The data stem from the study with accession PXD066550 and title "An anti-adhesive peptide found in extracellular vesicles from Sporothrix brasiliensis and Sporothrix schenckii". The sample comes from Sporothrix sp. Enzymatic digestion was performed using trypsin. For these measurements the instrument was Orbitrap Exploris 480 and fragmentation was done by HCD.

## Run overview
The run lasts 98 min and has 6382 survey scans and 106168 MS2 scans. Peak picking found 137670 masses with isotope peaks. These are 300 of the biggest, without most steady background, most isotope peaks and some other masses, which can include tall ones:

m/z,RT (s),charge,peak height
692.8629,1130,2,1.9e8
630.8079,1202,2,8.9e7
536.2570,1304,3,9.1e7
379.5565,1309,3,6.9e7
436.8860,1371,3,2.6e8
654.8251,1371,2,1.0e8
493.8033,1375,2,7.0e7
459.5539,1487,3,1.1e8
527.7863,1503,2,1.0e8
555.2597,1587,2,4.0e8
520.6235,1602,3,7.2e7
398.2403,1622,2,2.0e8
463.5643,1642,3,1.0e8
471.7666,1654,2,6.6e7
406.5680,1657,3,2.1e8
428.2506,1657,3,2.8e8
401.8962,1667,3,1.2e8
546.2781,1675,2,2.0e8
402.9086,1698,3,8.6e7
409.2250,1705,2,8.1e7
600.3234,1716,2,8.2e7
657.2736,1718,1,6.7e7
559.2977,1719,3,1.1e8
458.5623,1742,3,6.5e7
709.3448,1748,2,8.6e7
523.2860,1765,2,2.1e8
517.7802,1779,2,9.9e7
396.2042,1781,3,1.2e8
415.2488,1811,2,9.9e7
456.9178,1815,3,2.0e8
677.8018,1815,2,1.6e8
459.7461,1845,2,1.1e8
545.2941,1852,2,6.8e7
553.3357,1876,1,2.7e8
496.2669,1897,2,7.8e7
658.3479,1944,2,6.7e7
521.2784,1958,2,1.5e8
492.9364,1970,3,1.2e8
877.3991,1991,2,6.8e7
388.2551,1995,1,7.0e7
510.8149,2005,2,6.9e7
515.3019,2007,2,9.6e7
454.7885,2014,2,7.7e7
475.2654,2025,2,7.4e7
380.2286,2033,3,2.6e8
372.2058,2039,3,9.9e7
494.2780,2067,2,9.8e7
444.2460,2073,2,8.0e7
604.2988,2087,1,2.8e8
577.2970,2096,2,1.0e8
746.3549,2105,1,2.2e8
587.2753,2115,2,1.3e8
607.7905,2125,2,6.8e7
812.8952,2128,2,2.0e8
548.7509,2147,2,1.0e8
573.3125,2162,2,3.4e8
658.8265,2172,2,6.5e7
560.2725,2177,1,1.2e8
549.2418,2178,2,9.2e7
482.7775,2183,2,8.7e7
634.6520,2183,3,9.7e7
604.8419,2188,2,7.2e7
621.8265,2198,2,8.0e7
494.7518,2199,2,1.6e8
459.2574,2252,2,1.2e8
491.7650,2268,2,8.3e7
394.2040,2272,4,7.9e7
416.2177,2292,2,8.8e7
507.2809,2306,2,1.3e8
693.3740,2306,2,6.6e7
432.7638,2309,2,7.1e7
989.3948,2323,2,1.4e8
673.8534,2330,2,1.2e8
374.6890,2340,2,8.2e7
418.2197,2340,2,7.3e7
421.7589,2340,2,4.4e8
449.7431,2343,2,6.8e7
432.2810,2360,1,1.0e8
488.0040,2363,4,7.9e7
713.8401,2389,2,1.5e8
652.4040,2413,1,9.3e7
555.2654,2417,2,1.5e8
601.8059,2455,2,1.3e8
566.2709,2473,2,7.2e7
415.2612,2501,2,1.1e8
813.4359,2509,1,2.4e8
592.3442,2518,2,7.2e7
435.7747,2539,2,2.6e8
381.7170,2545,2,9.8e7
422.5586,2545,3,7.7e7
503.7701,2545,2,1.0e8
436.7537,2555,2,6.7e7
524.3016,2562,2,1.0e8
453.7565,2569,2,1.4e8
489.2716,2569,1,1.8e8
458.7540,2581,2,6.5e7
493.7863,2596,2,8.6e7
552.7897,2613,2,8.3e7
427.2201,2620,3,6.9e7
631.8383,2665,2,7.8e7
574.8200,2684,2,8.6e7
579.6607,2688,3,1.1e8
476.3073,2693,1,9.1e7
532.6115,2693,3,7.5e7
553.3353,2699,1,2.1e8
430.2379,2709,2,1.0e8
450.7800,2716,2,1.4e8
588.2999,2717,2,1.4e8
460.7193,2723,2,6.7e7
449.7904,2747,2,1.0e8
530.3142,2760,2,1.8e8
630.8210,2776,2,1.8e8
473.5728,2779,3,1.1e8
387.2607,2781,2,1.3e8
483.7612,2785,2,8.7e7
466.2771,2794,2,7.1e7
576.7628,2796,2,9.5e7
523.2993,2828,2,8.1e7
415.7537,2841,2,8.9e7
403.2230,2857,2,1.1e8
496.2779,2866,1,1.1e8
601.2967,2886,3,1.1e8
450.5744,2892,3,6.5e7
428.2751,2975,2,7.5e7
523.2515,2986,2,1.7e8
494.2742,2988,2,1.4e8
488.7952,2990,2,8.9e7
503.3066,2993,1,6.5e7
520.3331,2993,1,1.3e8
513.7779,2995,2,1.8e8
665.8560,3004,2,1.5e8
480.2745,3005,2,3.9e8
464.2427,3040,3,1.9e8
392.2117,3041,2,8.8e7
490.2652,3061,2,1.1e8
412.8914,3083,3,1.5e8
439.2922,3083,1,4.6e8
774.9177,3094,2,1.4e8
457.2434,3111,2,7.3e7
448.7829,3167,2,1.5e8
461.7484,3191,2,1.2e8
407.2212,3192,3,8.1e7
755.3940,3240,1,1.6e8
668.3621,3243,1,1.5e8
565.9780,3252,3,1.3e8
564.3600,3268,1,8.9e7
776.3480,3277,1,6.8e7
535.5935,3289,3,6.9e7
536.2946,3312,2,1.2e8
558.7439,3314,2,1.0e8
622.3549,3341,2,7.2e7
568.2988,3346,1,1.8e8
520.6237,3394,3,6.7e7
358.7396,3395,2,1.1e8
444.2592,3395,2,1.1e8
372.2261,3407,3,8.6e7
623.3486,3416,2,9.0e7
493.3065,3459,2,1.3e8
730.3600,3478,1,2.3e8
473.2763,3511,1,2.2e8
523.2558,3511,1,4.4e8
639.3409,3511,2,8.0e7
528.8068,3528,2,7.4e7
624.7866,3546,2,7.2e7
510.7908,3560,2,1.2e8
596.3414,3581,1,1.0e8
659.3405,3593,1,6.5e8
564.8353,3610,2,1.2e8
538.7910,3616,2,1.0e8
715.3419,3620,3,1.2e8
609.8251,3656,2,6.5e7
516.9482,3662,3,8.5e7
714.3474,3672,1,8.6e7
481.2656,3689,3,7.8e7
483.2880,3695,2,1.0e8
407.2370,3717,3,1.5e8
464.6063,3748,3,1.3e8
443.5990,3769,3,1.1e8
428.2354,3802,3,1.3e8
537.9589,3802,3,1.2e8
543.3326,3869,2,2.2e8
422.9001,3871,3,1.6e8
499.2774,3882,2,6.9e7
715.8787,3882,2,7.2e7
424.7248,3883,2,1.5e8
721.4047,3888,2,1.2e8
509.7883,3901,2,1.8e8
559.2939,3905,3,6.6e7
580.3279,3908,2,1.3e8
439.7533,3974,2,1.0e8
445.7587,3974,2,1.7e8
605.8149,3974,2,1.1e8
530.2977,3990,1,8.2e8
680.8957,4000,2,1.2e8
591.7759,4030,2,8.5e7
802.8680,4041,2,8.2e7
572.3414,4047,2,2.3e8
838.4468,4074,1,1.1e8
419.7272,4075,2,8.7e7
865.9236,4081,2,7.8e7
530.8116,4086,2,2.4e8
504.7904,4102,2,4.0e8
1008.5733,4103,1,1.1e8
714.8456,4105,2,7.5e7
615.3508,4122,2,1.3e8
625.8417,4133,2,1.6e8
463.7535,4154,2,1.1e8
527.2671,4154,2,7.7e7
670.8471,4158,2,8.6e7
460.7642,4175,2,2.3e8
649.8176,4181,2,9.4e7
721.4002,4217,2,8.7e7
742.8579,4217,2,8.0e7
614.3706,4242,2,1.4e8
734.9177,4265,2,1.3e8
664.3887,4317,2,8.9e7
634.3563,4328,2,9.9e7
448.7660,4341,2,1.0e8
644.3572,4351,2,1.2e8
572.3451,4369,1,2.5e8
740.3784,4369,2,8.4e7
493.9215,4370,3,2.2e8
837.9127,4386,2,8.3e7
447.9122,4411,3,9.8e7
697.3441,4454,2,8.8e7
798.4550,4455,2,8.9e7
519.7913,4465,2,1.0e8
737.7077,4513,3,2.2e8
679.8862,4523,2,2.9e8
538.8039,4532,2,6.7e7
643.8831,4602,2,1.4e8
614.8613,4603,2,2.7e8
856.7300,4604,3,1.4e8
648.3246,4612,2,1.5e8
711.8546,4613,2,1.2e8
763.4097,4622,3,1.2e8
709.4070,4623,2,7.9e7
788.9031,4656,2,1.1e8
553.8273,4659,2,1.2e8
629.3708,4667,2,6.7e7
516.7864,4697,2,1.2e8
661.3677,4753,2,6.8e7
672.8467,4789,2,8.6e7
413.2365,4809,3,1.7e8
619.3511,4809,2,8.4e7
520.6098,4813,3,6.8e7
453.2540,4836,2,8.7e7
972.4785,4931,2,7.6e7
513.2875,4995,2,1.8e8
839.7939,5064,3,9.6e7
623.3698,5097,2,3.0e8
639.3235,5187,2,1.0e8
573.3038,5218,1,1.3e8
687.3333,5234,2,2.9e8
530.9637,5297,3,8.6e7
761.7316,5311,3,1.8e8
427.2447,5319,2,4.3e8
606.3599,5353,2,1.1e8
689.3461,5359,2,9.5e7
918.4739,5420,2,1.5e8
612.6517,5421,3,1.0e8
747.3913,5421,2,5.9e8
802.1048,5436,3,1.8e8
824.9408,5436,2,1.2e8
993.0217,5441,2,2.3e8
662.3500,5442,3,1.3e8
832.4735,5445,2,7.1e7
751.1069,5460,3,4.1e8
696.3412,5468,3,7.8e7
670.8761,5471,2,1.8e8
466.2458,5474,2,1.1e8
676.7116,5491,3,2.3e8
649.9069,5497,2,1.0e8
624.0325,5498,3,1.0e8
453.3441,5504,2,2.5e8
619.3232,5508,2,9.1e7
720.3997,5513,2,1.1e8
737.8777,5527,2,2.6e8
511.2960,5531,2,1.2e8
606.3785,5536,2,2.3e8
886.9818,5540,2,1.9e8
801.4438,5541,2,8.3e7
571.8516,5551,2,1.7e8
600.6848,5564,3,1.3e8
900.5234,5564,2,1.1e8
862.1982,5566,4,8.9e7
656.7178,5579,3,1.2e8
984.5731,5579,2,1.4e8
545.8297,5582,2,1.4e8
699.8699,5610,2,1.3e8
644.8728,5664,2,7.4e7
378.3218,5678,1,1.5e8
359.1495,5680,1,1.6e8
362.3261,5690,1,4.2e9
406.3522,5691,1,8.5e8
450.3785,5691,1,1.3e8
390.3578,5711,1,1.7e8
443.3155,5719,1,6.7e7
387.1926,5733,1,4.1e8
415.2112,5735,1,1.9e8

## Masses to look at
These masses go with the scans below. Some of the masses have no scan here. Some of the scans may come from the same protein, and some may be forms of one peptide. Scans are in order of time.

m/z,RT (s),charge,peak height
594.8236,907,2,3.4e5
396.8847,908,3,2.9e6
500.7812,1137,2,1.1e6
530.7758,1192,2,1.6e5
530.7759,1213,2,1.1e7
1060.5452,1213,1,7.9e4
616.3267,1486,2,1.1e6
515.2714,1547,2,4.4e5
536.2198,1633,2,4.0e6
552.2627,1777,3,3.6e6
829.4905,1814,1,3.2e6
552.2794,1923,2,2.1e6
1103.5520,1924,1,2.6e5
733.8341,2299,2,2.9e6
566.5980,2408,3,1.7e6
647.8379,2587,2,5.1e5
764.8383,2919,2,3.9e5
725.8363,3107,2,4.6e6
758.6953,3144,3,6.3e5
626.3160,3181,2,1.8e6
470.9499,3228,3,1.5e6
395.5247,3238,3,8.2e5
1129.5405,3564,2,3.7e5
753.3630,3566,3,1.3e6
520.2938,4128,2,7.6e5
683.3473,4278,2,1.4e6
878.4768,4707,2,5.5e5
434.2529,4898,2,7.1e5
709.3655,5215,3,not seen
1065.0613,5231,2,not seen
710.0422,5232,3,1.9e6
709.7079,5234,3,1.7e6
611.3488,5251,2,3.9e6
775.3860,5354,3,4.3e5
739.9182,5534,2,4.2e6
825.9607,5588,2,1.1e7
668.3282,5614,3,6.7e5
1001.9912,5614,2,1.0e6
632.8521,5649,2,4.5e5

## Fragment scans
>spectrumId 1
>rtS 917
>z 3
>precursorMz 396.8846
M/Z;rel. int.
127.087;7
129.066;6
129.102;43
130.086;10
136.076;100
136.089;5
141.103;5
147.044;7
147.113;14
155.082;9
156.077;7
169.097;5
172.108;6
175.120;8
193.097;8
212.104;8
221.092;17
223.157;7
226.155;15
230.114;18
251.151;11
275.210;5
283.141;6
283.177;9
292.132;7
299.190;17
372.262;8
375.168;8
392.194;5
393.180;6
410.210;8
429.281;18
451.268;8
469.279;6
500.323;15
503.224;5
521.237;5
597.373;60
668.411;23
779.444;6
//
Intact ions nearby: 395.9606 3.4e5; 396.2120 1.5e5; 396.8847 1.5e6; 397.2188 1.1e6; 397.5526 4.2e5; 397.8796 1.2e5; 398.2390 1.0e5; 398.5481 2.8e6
Top candidate: YGATQAPAGPKK [confident]
Source protein: Endoplasmic reticulum transmembrane protein (YET3, A0ABP0AQV5, Sporothrix eucalyptigena)
Assigned peaks:
  136.076 Imm-Y
  597.373 y(6)
  129.102 y(1)-H2O
  668.411 y(7)
  230.114 internal TQ
  429.281 y(4)
  299.190 y(6) 2+
  221.092 b(2)
  500.323 y(5)
  226.155 internal PK
  147.113 y(1)
  130.086 y(1)-NH3
  283.177 internal GPK
  155.082 internal GP
  193.097 a(2)
  451.268 internal PAGPK
  372.262 y(3)
  212.104 internal TQ-H2O
  375.168 b(4)-H2O
  127.087 internal GP-CO
  292.132 b(3)
  779.444 y(8)-NH3
  129.066 internal GA
  393.180 b(4)
  275.210 y(2)
  169.097 internal AP
  141.103 internal AP-CO
  503.224 b(5)-H2O
  521.237 b(5)

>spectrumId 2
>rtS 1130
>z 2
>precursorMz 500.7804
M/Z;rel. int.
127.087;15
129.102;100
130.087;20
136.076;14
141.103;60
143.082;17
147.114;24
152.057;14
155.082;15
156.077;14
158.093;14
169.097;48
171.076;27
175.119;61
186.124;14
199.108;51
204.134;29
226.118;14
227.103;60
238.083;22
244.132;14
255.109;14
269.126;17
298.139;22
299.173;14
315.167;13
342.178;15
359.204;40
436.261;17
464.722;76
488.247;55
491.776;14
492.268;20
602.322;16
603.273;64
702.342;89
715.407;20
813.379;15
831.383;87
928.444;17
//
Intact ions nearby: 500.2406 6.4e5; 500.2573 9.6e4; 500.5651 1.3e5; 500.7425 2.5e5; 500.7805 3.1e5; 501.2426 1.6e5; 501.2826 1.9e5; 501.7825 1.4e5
Top candidate: ERLEVQAR [probable]
Source protein: Endoplasmic reticulum transmembrane protein (YET3, A0ABP0AQV5, Sporothrix eucalyptigena)
Assigned peaks:
  175.119 y(1)
  492.268 precursor-NH3 2+
  715.407 y(6)
  269.126 b(2)-NH3
  436.261 y(7) 2+
  602.322 y(5)
  158.093 y(1)-NH3
  491.776 precursor-H2O 2+

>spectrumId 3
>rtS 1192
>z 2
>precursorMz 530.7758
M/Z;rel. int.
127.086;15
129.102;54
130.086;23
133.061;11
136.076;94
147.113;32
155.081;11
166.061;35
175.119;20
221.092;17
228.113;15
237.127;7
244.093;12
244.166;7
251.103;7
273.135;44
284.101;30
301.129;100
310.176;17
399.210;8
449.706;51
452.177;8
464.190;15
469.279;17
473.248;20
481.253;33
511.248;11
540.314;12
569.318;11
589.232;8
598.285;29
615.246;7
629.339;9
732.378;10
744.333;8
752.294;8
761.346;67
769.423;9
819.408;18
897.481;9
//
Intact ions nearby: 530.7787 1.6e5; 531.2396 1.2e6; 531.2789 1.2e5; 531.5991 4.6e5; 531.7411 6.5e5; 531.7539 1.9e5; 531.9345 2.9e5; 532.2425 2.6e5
Relative to scan 1, this peptide measures about 128.09 Da lighter. Recurring here: scan 1's b(2) and y(1). Shifted by that mass: that scan's y(3) to 244.166 (y(2) here), y(6) to 469.279 (y(5) here), y(7) to 540.314 (y(6) here).
Top candidate: YGATQAPAGPK [confident]
Source protein: Endoplasmic reticulum transmembrane protein (YET3, A0ABP0AQV5, Sporothrix eucalyptigena)
Assigned peaks:
  136.076 Imm-Y
  129.102 y(1)-H2O
  147.113 y(1)
  130.086 y(1)-NH3
  221.092 b(2)
  469.279 y(5)
  540.314 y(6)
  769.423 y(8)
  897.481 y(10)
  244.166 y(2)

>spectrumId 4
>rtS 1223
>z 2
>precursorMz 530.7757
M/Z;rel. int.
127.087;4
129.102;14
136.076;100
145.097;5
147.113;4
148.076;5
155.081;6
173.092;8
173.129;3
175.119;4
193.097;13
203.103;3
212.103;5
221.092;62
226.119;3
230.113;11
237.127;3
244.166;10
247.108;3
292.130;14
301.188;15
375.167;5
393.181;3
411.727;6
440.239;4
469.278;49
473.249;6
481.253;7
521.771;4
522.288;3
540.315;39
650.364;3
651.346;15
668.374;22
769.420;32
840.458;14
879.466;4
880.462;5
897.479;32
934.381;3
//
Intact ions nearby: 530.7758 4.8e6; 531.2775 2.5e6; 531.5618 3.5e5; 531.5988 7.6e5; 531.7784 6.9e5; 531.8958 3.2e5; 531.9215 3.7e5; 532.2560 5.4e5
The same precursor as scan 3. Recurring here: that scan's b(2), y(1), y(2), y(5), y(6), y(8) and y(10).
Top candidate: YGATQAPAGPK [confident]
Source protein: Endoplasmic reticulum transmembrane protein (YET3, A0ABP0AQV5, Sporothrix eucalyptigena)
Assigned peaks:
  136.076 Imm-Y
  221.092 b(2)
  469.278 y(5)
  540.315 y(6)
  769.420 y(8)
  897.479 y(10)
  668.374 y(7)
  651.346 y(7)-NH3
  301.188 y(3)
  292.130 b(3)
  840.458 y(9)
  129.102 y(1)-H2O
  193.097 a(2)
  230.113 internal TQ
  244.166 y(2)
  173.092 internal AT
  411.727 y(9)-H2O 2+
  155.081 internal GP
  375.167 b(4)-H2O
  145.097 internal AT-CO
  212.103 internal TQ-H2O
  880.462 y(10)-NH3
  127.087 internal GP-CO
  147.113 y(1)
  440.239 y(10)-H2O 2+
  879.466 y(10)-H2O
  521.771 precursor-H2O 2+
  226.119 internal PAG
  393.181 b(4)

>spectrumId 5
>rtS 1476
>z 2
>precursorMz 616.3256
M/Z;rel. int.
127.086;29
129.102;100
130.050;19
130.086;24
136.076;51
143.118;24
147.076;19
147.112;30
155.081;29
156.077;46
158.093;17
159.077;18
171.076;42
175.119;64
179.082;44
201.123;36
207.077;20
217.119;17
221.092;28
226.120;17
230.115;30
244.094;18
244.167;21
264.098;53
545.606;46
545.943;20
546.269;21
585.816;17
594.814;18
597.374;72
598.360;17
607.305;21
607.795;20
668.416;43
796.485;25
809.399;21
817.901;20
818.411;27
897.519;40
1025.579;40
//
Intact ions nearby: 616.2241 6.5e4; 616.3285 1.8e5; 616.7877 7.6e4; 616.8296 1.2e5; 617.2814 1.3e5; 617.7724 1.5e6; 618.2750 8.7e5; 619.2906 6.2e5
Against scan 1, the neutral mass is about 43.00 Da heavier. Shared peaks include scan 1's y(1), y(6) and y(7). Shifted by that mass: scan 1's b(2) to 264.098.
Top candidate: (carb)-YGATQAPAGPKK [likely]
Source protein: Endoplasmic reticulum transmembrane protein (YET3, A0ABP0AQV5, Sporothrix eucalyptigena), if the peptide is right
Assigned peaks:
  129.102 y(1)-H2O
  597.374 y(6)
  264.098 b(2)
  136.076 Imm-Y
  179.082 a(1)
  668.416 y(7)
  897.519 y(9)
  1025.579 y(11)
  230.115 internal GAT
  147.112 y(1)
  130.086 y(1)-NH3
  207.077 b(1)
  226.120 internal PAG

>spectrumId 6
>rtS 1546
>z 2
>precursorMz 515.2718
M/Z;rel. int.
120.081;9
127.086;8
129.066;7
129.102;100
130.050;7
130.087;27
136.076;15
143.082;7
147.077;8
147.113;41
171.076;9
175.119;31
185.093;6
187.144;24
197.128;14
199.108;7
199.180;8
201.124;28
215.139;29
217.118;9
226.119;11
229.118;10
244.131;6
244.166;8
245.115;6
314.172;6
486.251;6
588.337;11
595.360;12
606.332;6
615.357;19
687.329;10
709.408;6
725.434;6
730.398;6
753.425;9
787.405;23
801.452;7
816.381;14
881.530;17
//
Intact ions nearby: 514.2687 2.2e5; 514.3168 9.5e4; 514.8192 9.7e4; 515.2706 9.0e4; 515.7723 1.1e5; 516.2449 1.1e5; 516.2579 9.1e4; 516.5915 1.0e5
Top candidate: EIGDAQQIR [confident]
Source protein: NADH:ubiquinone reductase (non-electrogenic) (NDE1_2, A0ABP0BM05, Sporothrix eucalyptigena)
Assigned peaks:
  175.119 y(1)
  215.139 a(2)
  787.405 y(7)
  615.357 y(5)
  730.398 y(6)

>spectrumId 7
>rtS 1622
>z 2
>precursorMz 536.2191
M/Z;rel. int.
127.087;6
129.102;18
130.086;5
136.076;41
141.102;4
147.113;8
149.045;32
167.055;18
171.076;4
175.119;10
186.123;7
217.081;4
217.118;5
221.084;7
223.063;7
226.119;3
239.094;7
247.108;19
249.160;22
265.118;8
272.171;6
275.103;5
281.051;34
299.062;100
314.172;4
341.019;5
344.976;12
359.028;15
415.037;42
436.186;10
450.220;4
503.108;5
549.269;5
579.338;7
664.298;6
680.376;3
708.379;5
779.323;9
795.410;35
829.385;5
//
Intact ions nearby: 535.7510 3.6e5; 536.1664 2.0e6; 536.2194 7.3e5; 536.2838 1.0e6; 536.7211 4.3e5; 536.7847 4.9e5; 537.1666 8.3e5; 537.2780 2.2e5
Top candidate: EYDDLC(cam)EK [confident]
Source protein: Endoplasmic reticulum transmembrane protein (YET3, A0ABP0AQV5, Sporothrix eucalyptigena)
Assigned peaks:
  136.076 Imm-Y
  129.102 y(1)-H2O
  436.186 y(3)
  779.323 y(6)
  265.118 a(2)
  147.113 y(1)
  664.298 y(5)
  130.086 y(1)-NH3
  549.269 y(4)
  275.103 b(2)-H2O

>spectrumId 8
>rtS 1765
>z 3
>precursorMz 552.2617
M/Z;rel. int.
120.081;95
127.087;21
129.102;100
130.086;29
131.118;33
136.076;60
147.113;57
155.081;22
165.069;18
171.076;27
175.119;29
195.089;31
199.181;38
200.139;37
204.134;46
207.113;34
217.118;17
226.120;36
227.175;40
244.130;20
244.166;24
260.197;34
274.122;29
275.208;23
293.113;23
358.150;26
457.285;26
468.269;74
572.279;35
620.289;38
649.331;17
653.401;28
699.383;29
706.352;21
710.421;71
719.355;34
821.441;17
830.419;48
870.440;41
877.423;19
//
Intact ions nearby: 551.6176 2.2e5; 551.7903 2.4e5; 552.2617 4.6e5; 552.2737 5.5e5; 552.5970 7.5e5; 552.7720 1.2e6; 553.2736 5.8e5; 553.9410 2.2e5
Top candidate: GHYVASSSFVDDDKK [probable]
Source protein: Rho GDP dissociation inhibitor (RDI1, A0ABP0CH73, Sporothrix eucalyptigena)
Assigned peaks:
  129.102 y(1)-H2O
  120.081 Imm-F
  136.076 Imm-Y
  147.113 y(1)
  620.289 y(5)
  719.355 y(6)
  195.089 b(2)
  130.086 y(1)-NH3
  358.150 b(3)
  275.208 y(2)
  244.130 y(4)-H2O 2+

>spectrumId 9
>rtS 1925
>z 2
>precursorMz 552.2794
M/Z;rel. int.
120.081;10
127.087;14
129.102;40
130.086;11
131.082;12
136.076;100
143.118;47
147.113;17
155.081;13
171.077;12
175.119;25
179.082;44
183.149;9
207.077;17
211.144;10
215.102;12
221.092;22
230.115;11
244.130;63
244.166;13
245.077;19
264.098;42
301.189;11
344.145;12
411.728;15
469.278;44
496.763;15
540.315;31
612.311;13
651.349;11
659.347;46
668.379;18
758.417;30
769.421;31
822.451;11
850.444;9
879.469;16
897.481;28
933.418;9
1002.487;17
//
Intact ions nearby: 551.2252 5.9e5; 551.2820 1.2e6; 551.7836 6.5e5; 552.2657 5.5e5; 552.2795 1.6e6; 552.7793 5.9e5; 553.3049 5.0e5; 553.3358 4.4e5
Compared with scan 3, this peptide measures about 43.01 Da heavier. The peaks in common include that scan's y(1), y(2), y(5), y(6), y(8) and y(10). Shifted by that mass: scan 3's b(2) to 264.098.
Top candidate: (carb)-YGATQAPAGPK [probable]
Source protein: Endoplasmic reticulum transmembrane protein (YET3, A0ABP0AQV5, Sporothrix eucalyptigena)
Assigned peaks:
  136.076 Imm-Y
  179.082 a(1)
  469.278 y(5)
  264.098 b(2)
  129.102 y(1)-H2O
  769.421 y(8)
  540.315 y(6)
  897.481 y(10)
  668.379 y(7)
  207.077 b(1)
  147.113 y(1)
  879.469 y(10)-H2O
  411.728 y(9)-H2O 2+
  127.087 internal GP-CO
  244.166 y(2)
  155.081 internal GP
  301.189 y(3)
  651.349 y(7)-NH3
  230.115 internal TQ
  822.451 y(9)-H2O
  130.086 y(1)-NH3

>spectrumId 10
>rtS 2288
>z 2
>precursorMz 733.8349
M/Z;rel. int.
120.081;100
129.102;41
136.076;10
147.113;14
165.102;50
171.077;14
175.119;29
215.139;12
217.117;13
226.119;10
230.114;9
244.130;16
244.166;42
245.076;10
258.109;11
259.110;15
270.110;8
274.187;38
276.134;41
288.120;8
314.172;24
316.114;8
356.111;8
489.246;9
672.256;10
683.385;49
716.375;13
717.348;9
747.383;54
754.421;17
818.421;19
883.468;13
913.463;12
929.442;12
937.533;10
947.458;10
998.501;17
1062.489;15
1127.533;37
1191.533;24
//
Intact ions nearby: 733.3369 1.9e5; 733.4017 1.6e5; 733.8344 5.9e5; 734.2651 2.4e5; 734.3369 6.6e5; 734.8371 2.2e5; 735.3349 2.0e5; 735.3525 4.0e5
Top candidate: FQEDEAPSGM(ox)LAR [confident]
Source protein: Rho GDP dissociation inhibitor (RDI1, A0ABP0CH73, Sporothrix eucalyptigena)
Assigned peaks:
  120.081 Imm-F
  747.383 y(7)
  683.385 y(7)-CH4SO
  276.134 b(2)
  1127.533 y(11)-CH4SO
  175.119 y(1)
  1191.533 y(11)
  818.421 y(8)
  754.421 y(8)-CH4SO
  259.110 b(2)-NH3
  1062.489 y(10)
  883.468 y(9)-CH4SO
  947.458 y(9)
  489.246 y(4)-NH3
  316.114 internal DEA

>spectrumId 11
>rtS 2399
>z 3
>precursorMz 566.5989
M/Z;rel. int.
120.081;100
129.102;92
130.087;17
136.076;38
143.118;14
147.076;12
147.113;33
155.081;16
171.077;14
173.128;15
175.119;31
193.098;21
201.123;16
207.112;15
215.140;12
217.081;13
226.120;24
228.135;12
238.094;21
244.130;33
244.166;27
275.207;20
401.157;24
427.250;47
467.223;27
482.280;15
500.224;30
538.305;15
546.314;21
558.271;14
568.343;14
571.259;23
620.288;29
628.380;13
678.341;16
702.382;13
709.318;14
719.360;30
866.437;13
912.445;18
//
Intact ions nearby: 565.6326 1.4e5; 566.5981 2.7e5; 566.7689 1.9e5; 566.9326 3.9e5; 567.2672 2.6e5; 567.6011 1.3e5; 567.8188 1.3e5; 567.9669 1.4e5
Compared with scan 8, this peptide measures about 43.01 Da heavier. The peaks in common include scan 8's y(1), y(2), y(5) and y(6). Moved by the same mass: scan 8's b(2) to 238.094, b(3) to 401.157.
Top candidate: (carb)-GHYVASSSFVDDDKK [probable]
Source protein: Rho GDP dissociation inhibitor (RDI1, A0ABP0CH73, Sporothrix eucalyptigena)
Assigned peaks:
  120.081 Imm-F
  129.102 y(1)-H2O
  136.076 Imm-Y
  244.130 y(4)-H2O 2+
  147.113 y(1)
  500.224 b(4)
  719.360 y(6)
  620.288 y(5)
  401.157 b(3)
  571.259 b(5)
  238.094 b(2)
  275.207 y(2)
  130.087 y(1)-NH3
  866.437 y(7)

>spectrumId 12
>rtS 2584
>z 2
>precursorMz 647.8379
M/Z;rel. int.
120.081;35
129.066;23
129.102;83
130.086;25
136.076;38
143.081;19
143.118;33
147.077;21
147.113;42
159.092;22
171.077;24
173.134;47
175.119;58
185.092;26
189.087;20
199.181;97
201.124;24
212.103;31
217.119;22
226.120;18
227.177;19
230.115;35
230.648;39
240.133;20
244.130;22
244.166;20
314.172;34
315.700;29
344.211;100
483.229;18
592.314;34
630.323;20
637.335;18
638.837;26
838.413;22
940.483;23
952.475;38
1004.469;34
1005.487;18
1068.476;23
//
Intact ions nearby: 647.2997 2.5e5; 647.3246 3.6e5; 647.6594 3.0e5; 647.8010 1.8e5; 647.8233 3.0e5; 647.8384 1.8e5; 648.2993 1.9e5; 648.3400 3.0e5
Top candidate: QTISEVNTQFK [probable]
Source protein: Golgi to ER traffic-related protein (GET3, A0ABP0BUY9, Sporothrix eucalyptigena)
Assigned peaks:
  129.102 y(1)-H2O
  147.113 y(1)
  952.475 y(8)
  120.081 Imm-F
  230.115 b(2)
  212.103 b(2)-H2O
  638.837 precursor-H2O 2+
  130.086 y(1)-NH3
  637.335 y(5)

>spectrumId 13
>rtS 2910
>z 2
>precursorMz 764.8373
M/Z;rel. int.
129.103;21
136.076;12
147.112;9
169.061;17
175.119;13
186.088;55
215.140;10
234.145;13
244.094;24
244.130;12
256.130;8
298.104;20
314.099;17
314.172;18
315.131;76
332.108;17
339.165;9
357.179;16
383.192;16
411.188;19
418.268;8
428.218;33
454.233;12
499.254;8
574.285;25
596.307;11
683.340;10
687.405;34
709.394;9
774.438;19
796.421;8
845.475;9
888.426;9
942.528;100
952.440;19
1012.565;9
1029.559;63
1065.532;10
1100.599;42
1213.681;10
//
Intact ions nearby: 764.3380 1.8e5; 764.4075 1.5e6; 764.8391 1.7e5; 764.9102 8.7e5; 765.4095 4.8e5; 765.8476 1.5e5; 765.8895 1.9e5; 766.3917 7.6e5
Top candidate: DSEMLGSYAPNTDK isolated at M+1 [probable]
Source protein: a variant or close relative of Rho GDP dissociation inhibitor (RDI1, A0ABP0CH73, Sporothrix eucalyptigena)
Assigned peaks:
  574.285 y(5)
  129.103 y(1)-H2O
  952.440 y(9)
  332.108 b(3)
  314.099 b(3)-H2O
  136.076 Imm-Y
  244.130 y(2)-H2O
  1065.532 y(10)
  147.112 y(1)

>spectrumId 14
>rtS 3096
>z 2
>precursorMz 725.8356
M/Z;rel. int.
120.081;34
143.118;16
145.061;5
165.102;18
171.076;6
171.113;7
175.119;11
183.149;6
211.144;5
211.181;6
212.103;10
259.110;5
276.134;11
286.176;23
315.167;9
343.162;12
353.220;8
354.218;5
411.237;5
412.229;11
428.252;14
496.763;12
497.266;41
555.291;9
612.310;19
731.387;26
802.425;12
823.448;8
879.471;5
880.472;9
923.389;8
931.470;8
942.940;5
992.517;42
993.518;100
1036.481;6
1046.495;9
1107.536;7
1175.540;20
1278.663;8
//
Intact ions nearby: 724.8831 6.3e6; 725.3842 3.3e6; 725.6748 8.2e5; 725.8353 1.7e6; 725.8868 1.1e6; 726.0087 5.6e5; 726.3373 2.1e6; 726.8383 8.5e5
Against scan 10, this peptide measures about 16.00 Da lighter. Shared peaks include scan 10's b(2) and y(1). Moved by the same mass: that scan's y(7) to 731.387, y(8) to 802.425, y(9) to 931.470, y(10) to 1046.495, y(11) to 1175.540.
Top candidate: FQEDEAPSGMLAR [confident]
Source protein: Rho GDP dissociation inhibitor (RDI1, A0ABP0CH73, Sporothrix eucalyptigena)
Assigned peaks:
  120.081 Imm-F
  731.387 y(7)
  1175.540 y(11)
  802.425 y(8)
  276.134 b(2)
  175.119 y(1)
  1046.495 y(10)
  931.470 y(9)
  259.110 b(2)-NH3

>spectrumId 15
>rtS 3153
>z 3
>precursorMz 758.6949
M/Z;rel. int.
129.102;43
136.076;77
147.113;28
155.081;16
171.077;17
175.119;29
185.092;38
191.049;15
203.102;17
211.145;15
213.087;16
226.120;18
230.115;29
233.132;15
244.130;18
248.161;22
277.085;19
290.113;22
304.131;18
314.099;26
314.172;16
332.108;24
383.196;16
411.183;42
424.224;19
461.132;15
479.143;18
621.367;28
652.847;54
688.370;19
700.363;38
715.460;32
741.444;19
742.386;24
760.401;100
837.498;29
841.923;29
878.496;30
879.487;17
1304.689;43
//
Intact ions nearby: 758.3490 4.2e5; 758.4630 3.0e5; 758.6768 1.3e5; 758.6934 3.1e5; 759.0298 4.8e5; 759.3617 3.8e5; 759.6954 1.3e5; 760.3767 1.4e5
Top candidate: DSEM(ox)LGSYAPNTDKQPLYTK [probable]
Source protein: a variant or close relative of Rho GDP dissociation inhibitor (RDI1, A0ABP0CH73, Sporothrix eucalyptigena)
Assigned peaks:
  136.076 Imm-Y
  652.847 y(11) 2+
  129.102 y(1)-H2O
  1304.689 y(11)
  841.923 y(15) 2+
  621.367 y(5)
  147.113 y(1)
  314.099 b(3)-H2O
  332.108 b(3)
  248.161 y(2)
  688.370 y(12) 2+
  479.143 b(4)
  461.132 b(4)-H2O

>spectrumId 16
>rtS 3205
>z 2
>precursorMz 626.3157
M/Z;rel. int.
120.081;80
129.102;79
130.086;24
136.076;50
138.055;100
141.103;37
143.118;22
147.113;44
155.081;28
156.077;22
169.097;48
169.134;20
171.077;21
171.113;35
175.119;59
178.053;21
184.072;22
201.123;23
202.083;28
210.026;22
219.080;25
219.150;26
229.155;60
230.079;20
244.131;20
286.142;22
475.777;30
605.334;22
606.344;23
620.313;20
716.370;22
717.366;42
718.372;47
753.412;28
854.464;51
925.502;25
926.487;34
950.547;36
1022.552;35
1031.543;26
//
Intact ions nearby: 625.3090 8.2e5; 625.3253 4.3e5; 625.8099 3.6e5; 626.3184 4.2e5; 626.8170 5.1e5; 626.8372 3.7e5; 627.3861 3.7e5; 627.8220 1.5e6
Top candidate: NDPATFATSLSK [confident]
Source protein: Pre-60S ribosomal particles component (RRP15, A0ABP0B2T4, Sporothrix eucalyptigena)
Assigned peaks:
  120.081 Imm-F
  129.102 y(1)-H2O
  854.464 y(8)
  147.113 y(1)
  1022.552 y(10)
  753.412 y(7)
  202.083 a(2)
  925.502 y(9)
  130.086 y(1)-NH3
  606.344 y(6)
  230.079 b(2)

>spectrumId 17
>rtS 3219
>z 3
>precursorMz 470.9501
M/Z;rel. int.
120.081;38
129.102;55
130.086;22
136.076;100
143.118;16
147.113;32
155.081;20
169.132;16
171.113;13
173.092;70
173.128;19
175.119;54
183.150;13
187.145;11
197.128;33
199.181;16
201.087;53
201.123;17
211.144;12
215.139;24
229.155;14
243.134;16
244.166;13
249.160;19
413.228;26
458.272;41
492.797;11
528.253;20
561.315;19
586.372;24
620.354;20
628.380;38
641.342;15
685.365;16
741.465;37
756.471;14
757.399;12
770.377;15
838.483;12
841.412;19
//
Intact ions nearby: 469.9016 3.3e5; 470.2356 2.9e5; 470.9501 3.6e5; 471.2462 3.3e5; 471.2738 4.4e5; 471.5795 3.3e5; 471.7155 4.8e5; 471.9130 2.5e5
Top candidate: AELLATGRPEIIK [likely]
Source protein: a variant or close relative of Rho GTPase-activating protein (RGD1, A0ABP0BYR2, Sporothrix eucalyptigena), if the peptide is right
Assigned peaks:
  173.092 a(2)
  129.102 y(1)-H2O
  201.087 b(2)
  147.113 y(1)
  130.086 y(1)-NH3
  187.145 y(3) 2+
  492.797 y(9) 2+

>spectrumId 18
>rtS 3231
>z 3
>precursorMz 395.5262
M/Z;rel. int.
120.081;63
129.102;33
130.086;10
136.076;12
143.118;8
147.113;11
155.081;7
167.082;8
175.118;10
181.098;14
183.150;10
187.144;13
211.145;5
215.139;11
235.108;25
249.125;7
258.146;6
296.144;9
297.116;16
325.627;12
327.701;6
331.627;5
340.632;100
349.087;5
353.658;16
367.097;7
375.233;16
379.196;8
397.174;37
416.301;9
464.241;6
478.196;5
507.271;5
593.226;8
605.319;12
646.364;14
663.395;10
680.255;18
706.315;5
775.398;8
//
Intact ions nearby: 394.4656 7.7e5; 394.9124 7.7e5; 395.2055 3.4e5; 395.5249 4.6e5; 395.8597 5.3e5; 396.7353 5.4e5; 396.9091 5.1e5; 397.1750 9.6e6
Top candidate: DFFEDDIRK [confident]
Source protein: NADH:ubiquinone reductase (non-electrogenic) (NDE1_2, A0ABP0BM05, Sporothrix eucalyptigena)
Assigned peaks:
  120.081 Imm-F
  129.102 y(1)-H2O
  235.108 a(2)
  646.364 y(5)
  147.113 y(1)
  130.086 y(1)-NH3
  416.301 y(3)
  379.196 y(6)-H2O 2+
  775.398 y(6)

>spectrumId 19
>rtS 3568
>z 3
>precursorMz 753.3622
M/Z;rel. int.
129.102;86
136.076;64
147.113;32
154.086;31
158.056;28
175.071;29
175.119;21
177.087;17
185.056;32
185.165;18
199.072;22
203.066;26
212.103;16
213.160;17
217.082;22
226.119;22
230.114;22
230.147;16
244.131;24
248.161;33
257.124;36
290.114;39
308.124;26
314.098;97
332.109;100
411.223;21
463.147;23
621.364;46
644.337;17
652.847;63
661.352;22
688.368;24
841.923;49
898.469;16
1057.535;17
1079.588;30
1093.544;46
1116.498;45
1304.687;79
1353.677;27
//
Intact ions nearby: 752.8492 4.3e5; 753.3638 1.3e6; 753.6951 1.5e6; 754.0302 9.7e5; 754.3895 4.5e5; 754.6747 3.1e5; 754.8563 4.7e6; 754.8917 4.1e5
Compared with scan 15, the neutral mass is about 16.00 Da lighter. Recurring here: that scan's b(3), y(1), y(2), y(5), y(11), y(11) 2+, y(12) 2+ and y(15) 2+. Moved by the same mass: scan 15's b(4) to 463.147.
Top candidate: DSEMLGSYAPNTDKQPLYTK [confident]
Source protein: a variant or close relative of Rho GDP dissociation inhibitor (RDI1, A0ABP0CH73, Sporothrix eucalyptigena)
Assigned peaks:
  332.109 b(3)
  314.098 b(3)-H2O
  129.102 y(1)-H2O
  1304.687 y(11)
  136.076 Imm-Y
  652.847 y(11) 2+
  841.923 y(15) 2+
  621.364 y(5)
  290.114 internal GSY-H2O
  248.161 y(2)
  185.056 b(2)-H2O
  147.113 y(1)
  175.071 a(2)
  308.124 internal GSY
  203.066 b(2)
  244.131 internal DK
  688.368 y(12) 2+
  463.147 b(4)
  217.082 internal SE
  199.072 internal SE-H2O
  226.119 internal QP
  411.223 y(3)
  644.337 y(11)-NH3 2+
  212.103 internal PN
  230.147 y(2)-H2O
  898.469 y(16) 2+

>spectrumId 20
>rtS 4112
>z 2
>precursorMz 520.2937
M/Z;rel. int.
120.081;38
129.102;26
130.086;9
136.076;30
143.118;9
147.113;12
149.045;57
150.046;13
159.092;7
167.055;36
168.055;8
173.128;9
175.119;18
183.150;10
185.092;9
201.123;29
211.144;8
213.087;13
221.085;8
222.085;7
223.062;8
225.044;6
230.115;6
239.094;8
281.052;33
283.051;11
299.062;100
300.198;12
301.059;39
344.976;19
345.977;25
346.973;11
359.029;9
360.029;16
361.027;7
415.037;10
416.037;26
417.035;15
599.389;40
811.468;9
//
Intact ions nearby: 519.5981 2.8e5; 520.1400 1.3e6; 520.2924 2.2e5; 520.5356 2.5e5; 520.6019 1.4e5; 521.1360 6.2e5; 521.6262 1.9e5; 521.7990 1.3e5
Top candidate: DLPDPLLTR [possible]
Source protein: Rho GTPase-activating protein (RGD1, A0ABP0BYR2, Sporothrix eucalyptigena), if the peptide is right
Assigned peaks:
  599.389 y(5)
  201.123 a(2)
  175.119 y(1)
  300.198 y(5) 2+
  811.468 y(7)

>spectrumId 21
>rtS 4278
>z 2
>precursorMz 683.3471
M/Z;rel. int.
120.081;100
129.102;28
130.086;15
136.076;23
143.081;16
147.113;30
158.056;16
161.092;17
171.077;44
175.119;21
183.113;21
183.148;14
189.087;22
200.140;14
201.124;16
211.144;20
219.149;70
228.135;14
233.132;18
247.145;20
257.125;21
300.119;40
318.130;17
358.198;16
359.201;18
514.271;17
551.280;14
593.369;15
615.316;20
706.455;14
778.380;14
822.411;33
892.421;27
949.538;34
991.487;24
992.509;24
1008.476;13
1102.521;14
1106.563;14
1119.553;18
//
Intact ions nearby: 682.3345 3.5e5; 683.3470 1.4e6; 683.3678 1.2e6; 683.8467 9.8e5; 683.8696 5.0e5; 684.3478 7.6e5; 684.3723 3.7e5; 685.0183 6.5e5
Top candidate: FVQVNYTGFYK [confident]
Source protein: Vacuolar transporter chaperone (VTC4, A0ABP0BGP8, Sporothrix eucalyptigena)
Assigned peaks:
  120.081 Imm-F
  219.149 a(2)
  147.113 y(1)
  129.102 y(1)-H2O
  892.421 y(7)
  991.487 y(8)
  136.076 Imm-Y
  615.316 y(5)
  247.145 b(2)
  1119.553 y(9)
  514.271 y(4)
  130.086 y(1)-NH3
  200.140 internal VQ-CO
  228.135 internal VQ
  551.280 y(9)-H2O 2+
  778.380 y(6)
  1102.521 y(9)-NH3

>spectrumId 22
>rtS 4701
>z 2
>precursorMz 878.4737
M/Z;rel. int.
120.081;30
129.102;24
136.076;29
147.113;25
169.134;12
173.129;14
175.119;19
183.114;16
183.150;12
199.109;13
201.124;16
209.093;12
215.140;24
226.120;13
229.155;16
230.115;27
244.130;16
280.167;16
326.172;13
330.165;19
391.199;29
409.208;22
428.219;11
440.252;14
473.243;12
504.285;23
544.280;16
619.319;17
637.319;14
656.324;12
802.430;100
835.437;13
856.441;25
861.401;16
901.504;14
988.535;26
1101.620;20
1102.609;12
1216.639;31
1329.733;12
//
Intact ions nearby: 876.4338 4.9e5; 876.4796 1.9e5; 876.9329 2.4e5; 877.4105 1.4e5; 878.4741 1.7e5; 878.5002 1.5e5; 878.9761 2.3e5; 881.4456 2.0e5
Top candidate: unidentified

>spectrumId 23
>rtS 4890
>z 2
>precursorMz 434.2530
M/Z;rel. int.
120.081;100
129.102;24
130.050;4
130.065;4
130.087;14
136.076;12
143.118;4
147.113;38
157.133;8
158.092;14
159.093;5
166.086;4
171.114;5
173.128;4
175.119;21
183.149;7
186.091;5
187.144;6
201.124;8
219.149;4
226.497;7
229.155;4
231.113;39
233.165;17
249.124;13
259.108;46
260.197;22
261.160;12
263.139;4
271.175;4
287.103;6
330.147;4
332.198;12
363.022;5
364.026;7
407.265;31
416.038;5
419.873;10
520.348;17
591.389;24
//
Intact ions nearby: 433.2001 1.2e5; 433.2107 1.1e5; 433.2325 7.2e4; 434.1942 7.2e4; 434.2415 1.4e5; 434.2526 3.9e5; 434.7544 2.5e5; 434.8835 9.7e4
Top candidate: EFALFLK [probable]
Source protein: Rho GTPase-activating protein (RGD1, A0ABP0BYR2, Sporothrix eucalyptigena)
Assigned peaks:
  120.081 Imm-F
  259.108 b(2)-H2O
  147.113 y(1)
  407.265 y(3)
  591.389 y(5)
  129.102 y(1)-H2O
  260.197 y(2)
  233.165 internal LF-CO
  520.348 y(4)
  130.087 y(1)-NH3
  249.124 a(2)
  332.198 internal FAL
  261.160 internal LF
  330.147 b(3)-H2O

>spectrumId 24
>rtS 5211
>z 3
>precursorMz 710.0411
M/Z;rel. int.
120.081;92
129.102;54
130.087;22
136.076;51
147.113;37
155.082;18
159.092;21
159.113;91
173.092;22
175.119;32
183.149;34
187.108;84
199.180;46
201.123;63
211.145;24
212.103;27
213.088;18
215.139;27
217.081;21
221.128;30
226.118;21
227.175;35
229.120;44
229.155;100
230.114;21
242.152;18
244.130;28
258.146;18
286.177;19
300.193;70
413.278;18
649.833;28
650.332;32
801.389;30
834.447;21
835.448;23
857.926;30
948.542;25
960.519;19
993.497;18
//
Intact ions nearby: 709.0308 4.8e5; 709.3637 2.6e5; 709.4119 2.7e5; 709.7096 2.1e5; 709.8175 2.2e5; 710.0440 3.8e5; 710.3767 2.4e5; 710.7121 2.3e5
Top candidate: SVLLISTDPAHNLSDAFAQK isolated at M+1 [probable]
Source protein: Golgi to ER traffic-related protein (GET3, A0ABP0BUY9, Sporothrix eucalyptigena)
Assigned peaks:
  120.081 Imm-F
  159.113 a(2)
  187.108 b(2)
  300.193 b(3)
  129.102 y(1)-H2O
  147.113 y(1)
  650.332 y(12) 2+ 13C
  801.389 y(15) 2+
  857.926 y(16) 2+
  649.833 y(12) 2+
  130.087 y(1)-NH3
  413.278 b(4)
  993.497 y(9)
  258.146 y(2)-NH3

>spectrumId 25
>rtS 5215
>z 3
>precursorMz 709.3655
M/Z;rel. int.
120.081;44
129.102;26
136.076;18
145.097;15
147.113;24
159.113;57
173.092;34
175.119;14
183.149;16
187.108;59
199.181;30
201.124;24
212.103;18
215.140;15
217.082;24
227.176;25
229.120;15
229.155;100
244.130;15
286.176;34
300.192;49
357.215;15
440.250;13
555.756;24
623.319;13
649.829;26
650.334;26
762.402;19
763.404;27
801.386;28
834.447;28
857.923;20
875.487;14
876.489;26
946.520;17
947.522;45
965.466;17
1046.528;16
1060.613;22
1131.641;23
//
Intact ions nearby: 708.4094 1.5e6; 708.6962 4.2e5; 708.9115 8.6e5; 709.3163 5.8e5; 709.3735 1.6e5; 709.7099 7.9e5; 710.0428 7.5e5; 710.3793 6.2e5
Top candidate: DSLHAVINDLPDPNYATLR isolated at M+2 [likely]
Source protein: Rho GTPase-activating protein (RGD1, A0ABP0BYR2, Sporothrix eucalyptigena), if the peptide is right
Assigned peaks:
  834.447 y(7)
  136.076 Imm-Y
  965.466 b(9)
  1046.528 y(9)
  175.119 y(1)
  623.319 b(6)

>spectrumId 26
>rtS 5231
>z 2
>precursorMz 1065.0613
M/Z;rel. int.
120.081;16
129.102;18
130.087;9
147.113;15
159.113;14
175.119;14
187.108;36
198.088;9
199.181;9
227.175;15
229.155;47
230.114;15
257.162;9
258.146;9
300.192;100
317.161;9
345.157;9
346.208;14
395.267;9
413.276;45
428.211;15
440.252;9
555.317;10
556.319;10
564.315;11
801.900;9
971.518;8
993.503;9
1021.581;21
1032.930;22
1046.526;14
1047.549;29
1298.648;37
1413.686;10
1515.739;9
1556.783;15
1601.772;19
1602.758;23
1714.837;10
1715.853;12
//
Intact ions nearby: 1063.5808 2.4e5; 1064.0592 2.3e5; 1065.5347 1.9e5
Top candidate: SVLLISTDPAHNLSDAFAQK isolated at M+2 [confident]
Source protein: Golgi to ER traffic-related protein (GET3, A0ABP0BUY9, Sporothrix eucalyptigena)
Assigned peaks:
  300.192 b(3)
  413.276 b(4)
  1298.648 y(12)
  187.108 b(2)
  1601.772 y(15)
  129.102 y(1)-H2O
  120.081 Imm-F
  147.113 y(1)
  227.175 internal LL
  159.113 a(2)
  346.208 y(3)
  1715.853 y(16) 13C
  564.315 y(5)
  1413.686 y(13)
  1714.837 y(16)
  395.267 b(4)-H2O
  257.162 y(2)-H2O
  130.087 y(1)-NH3
  199.181 internal LL-CO
  993.503 y(9)
  258.146 y(2)-NH3

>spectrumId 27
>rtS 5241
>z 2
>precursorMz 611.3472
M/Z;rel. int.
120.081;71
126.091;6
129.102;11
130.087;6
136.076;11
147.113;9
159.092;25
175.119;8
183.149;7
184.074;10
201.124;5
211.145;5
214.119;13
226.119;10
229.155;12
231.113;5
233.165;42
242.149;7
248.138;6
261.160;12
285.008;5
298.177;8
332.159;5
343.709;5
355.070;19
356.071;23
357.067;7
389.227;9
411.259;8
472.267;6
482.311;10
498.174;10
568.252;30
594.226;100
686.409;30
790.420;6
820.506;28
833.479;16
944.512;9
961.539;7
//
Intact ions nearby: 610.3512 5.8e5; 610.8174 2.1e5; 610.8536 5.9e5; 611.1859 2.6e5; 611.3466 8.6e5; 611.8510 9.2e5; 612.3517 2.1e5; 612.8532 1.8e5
Top candidate: FLQFPTVLEK [probable]
Source protein: Golgi to ER traffic-related protein (GET3, A0ABP0BUY9, Sporothrix eucalyptigena)
Assigned peaks:
  120.081 Imm-F
  233.165 a(2)
  686.409 y(6)
  833.479 y(7)
  261.160 b(2)
  129.102 y(1)-H2O
  944.512 y(8)-NH3
  147.113 y(1)
  411.259 internal PTVL
  298.177 internal PTV
  961.539 y(8)
  472.267 y(8)-H2O 2+
  130.087 y(1)-NH3
  343.709 y(6) 2+

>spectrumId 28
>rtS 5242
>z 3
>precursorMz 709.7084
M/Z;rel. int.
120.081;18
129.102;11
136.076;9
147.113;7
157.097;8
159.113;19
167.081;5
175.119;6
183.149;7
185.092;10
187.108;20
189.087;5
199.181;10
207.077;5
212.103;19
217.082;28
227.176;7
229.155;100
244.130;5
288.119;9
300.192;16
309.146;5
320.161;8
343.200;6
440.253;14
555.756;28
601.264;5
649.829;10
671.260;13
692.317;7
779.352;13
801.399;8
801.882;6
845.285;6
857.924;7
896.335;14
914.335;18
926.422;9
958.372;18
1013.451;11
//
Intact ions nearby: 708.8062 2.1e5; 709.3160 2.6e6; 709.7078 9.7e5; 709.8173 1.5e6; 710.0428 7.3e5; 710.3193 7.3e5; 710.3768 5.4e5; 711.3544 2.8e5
Top candidate: SVLLISTDPAHNLSDAFAQK [probable]
Source protein: Golgi to ER traffic-related protein (GET3, A0ABP0BUY9, Sporothrix eucalyptigena)
Assigned peaks:
  187.108 b(2)
  159.113 a(2)
  120.081 Imm-F
  300.192 b(3)
  129.102 y(1)-H2O
  649.829 y(12) 2+
  147.113 y(1)
  857.924 y(16) 2+

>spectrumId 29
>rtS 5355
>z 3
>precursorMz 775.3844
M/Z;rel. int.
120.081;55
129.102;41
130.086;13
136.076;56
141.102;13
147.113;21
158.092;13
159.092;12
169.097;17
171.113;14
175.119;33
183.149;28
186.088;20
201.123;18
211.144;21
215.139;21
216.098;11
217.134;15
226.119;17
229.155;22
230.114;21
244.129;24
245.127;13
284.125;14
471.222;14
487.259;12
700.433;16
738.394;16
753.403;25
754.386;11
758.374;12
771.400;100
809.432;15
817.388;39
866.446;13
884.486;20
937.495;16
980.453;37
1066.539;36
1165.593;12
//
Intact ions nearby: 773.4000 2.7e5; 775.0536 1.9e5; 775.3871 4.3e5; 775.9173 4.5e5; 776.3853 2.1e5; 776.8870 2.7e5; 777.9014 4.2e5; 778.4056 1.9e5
Top candidate: RM(ox)DIGIDYPFSQLPAADIER isolated at M+1 [probable]
Source protein: Vacuolar transporter chaperone (VTC4, A0ABP0BGP8, Sporothrix eucalyptigena)
Assigned peaks:
  771.400 y(7)
  136.076 Imm-Y
  120.081 Imm-F
  817.388 b(7)
  980.453 b(8)
  175.119 y(1)
  183.149 internal LP-CO
  211.144 internal LP
  884.486 y(8)
  169.097 internal PA
  217.134 internal PF-CO
  171.113 internal IG
  245.127 internal PF
  158.092 y(1)-NH3
  141.102 internal PA-CO
  216.098 internal SQ

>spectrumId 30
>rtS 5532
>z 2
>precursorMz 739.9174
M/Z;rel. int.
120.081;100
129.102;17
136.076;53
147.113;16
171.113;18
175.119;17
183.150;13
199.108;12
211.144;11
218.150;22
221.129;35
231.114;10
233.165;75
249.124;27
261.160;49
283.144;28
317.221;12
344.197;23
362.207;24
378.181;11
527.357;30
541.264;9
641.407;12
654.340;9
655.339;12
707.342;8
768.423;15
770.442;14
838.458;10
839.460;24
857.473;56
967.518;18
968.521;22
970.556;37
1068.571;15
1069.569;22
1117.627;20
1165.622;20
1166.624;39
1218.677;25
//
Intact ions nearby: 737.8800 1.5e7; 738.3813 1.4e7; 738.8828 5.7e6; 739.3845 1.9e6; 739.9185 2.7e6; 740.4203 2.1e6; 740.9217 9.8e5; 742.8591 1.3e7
Top candidate: IFTFLSENPLVAK [confident]
Source protein: a variant or close relative of Endoplasmic reticulum transmembrane protein (YET3, A0ABP0AQV5, Sporothrix eucalyptigena)
Assigned peaks:
  120.081 Imm-F
  233.165 a(2)
  857.473 y(8)
  261.160 b(2)
  970.556 y(9)
  221.129 internal FT-CO
  527.357 y(5)
  249.124 internal FT
  1218.677 y(11)
  362.207 b(3)
  839.460 y(8)-H2O
  344.197 b(3)-H2O
  218.150 y(2)
  1117.627 y(10)
  171.113 internal VA
  129.102 y(1)-H2O
  147.113 y(1)
  770.442 y(7)
  183.150 internal PL-CO
  317.221 y(3)
  211.144 internal PL
  231.114 internal FT-H2O

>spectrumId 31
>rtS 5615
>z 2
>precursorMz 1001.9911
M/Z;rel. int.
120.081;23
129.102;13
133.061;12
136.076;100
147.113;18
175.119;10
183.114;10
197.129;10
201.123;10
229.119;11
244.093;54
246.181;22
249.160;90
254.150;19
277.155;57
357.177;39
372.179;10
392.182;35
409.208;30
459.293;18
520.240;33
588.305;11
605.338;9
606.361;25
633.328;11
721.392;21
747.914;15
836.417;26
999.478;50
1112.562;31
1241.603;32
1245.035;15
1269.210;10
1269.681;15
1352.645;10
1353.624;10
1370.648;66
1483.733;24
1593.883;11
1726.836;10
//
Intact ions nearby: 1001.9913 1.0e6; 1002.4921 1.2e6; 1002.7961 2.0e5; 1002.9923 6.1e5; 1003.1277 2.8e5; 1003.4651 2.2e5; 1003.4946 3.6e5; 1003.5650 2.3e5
Top candidate: YLDQIEELYDDFNVVK [confident]
Source protein: Golgi to ER traffic-related protein (GET3, A0ABP0BUY9, Sporothrix eucalyptigena)
Assigned peaks:
  136.076 Imm-Y
  249.160 a(2)
  1370.648 y(11)
  277.155 b(2)
  244.093 internal DQ
  999.478 y(8)
  357.177 internal LDQ
  392.182 b(3)
  520.240 b(4)
  1241.603 y(10)
  1112.562 y(9)
  836.417 y(7)
  606.361 y(5)
  1483.733 y(12)
  120.081 Imm-F
  246.181 y(2)
  721.392 y(6)
  459.293 y(4)
  147.113 y(1)
  129.102 y(1)-H2O
  229.119 internal LD
  633.328 b(5)
  1353.624 y(11)-NH3
  1352.645 y(11)-H2O
  372.179 internal IEE
  201.123 internal LD-CO

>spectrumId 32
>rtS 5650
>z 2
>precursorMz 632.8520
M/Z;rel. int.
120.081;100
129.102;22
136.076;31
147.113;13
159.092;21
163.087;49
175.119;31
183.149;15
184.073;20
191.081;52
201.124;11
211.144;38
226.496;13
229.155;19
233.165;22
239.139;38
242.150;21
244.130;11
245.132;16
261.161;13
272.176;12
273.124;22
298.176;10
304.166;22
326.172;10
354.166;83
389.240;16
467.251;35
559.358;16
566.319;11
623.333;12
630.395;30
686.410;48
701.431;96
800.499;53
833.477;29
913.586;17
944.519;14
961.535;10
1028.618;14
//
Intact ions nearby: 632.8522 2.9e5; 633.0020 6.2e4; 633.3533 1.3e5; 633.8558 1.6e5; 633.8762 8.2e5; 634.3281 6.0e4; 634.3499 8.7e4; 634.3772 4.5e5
Relative to scan 27, the neutral mass is about 43.01 Da heavier. Shared peaks include scan 27's y(1), y(6), y(7) and y(8). Moved by the same mass: that scan's b(2) to 304.166.
Top candidate: (carb)-FLQFPTVLEK [probable]
Source protein: Golgi to ER traffic-related protein (GET3, A0ABP0BUY9, Sporothrix eucalyptigena)
Assigned peaks:
  120.081 Imm-F
  191.081 b(1)
  163.087 a(1)
  686.410 y(6)
  833.477 y(7)
  129.102 y(1)-H2O
  304.166 b(2)
  389.240 y(3)
  147.113 y(1)
  961.535 y(8)
  298.176 internal PTV

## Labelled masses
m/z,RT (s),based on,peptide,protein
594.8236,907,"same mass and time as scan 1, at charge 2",YGATQAPAGPKK,YET3
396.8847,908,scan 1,YGATQAPAGPKK,YET3
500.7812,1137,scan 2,ERLEVQAR,YET3
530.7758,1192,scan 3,YGATQAPAGPK,YET3
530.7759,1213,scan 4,YGATQAPAGPK,YET3
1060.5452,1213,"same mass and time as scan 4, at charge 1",YGATQAPAGPK,YET3
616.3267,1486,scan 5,(carb)-YGATQAPAGPKK (uncertain),"YET3, if the peptide is right"
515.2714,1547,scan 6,EIGDAQQIR,NADH:ubiquinone reductase (non-electrogenic) (A0ABP0BM05)
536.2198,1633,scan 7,EYDDLC(cam)EK,YET3
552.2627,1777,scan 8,GHYVASSSFVDDDKK,RDI1
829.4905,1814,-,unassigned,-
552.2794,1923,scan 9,(carb)-YGATQAPAGPK,YET3
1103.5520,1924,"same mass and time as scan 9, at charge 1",(carb)-YGATQAPAGPK,YET3
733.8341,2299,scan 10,FQEDEAPSGM(ox)LAR,RDI1
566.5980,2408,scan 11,(carb)-GHYVASSSFVDDDKK,RDI1
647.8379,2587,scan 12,QTISEVNTQFK,GET3
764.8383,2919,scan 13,DSEMLGSYAPNTDK isolated at M+1,a variant or close relative of RDI1
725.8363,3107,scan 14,FQEDEAPSGMLAR,RDI1
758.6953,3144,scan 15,DSEM(ox)LGSYAPNTDKQPLYTK,a variant or close relative of RDI1
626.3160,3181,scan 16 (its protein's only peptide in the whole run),NDPATFATSLSK,RRP15 (rests on one peptide)
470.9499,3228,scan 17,AELLATGRPEIIK (uncertain),"a variant or close relative of RGD1, if the peptide is right"
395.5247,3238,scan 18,DFFEDDIRK,NADH:ubiquinone reductase (non-electrogenic) (A0ABP0BM05)
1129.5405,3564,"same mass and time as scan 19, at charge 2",DSEMLGSYAPNTDKQPLYTK,a variant or close relative of RDI1
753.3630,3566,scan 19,DSEMLGSYAPNTDKQPLYTK,a variant or close relative of RDI1
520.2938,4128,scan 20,DLPDPLLTR (uncertain),"RGD1, if the peptide is right"
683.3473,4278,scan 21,FVQVNYTGFYK,VTC4
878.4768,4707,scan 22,unassigned,-
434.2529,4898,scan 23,EFALFLK,RGD1
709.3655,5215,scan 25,DSLHAVINDLPDPNYATLR isolated at M+2 (uncertain),"RGD1, if the peptide is right"
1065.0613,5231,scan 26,SVLLISTDPAHNLSDAFAQK isolated at M+2,GET3
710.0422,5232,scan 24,SVLLISTDPAHNLSDAFAQK isolated at M+1,GET3
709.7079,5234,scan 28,SVLLISTDPAHNLSDAFAQK,GET3
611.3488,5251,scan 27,FLQFPTVLEK,GET3
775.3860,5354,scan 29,RM(ox)DIGIDYPFSQLPAADIER isolated at M+1,VTC4
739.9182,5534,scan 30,IFTFLSENPLVAK,a variant or close relative of YET3
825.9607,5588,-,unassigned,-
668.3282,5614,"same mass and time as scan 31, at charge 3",YLDQIEELYDDFNVVK,GET3
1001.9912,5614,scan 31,YLDQIEELYDDFNVVK,GET3
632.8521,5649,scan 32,(carb)-FLQFPTVLEK,GET3

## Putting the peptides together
- Scans 1, 2, 3, 4, 7, 9 and 30: 5 peptides of Endoplasmic reticulum transmembrane protein (YET3, A0ABP0AQV5, Sporothrix eucalyptigena) or of its close relatives. Scan 5 may belong here too.
- Scans 6 and 18: 2 peptides of NADH:ubiquinone reductase (non-electrogenic) (NDE1_2, A0ABP0BM05, Sporothrix eucalyptigena). These scans cover residues 268-276 and 320-328 of its 601 residues.
- Scans 8, 10, 11, 13, 14, 15 and 19: 4 peptides of Rho GDP dissociation inhibitor (RDI1, A0ABP0CH73, Sporothrix eucalyptigena) or of its close relatives.
- Scans 12, 24, 26, 27, 28, 31 and 32: 4 peptides of Golgi to ER traffic-related protein (GET3, A0ABP0BUY9, Sporothrix eucalyptigena). These scans cover residues 55-74, 171-180, 225-235 and 300-315 of its 352 residues.
- Scans 21 and 29: 2 peptides of Vacuolar transporter chaperone (VTC4, A0ABP0BGP8, Sporothrix eucalyptigena). These scans cover residues 224-234 and 506-525 of its 894 residues.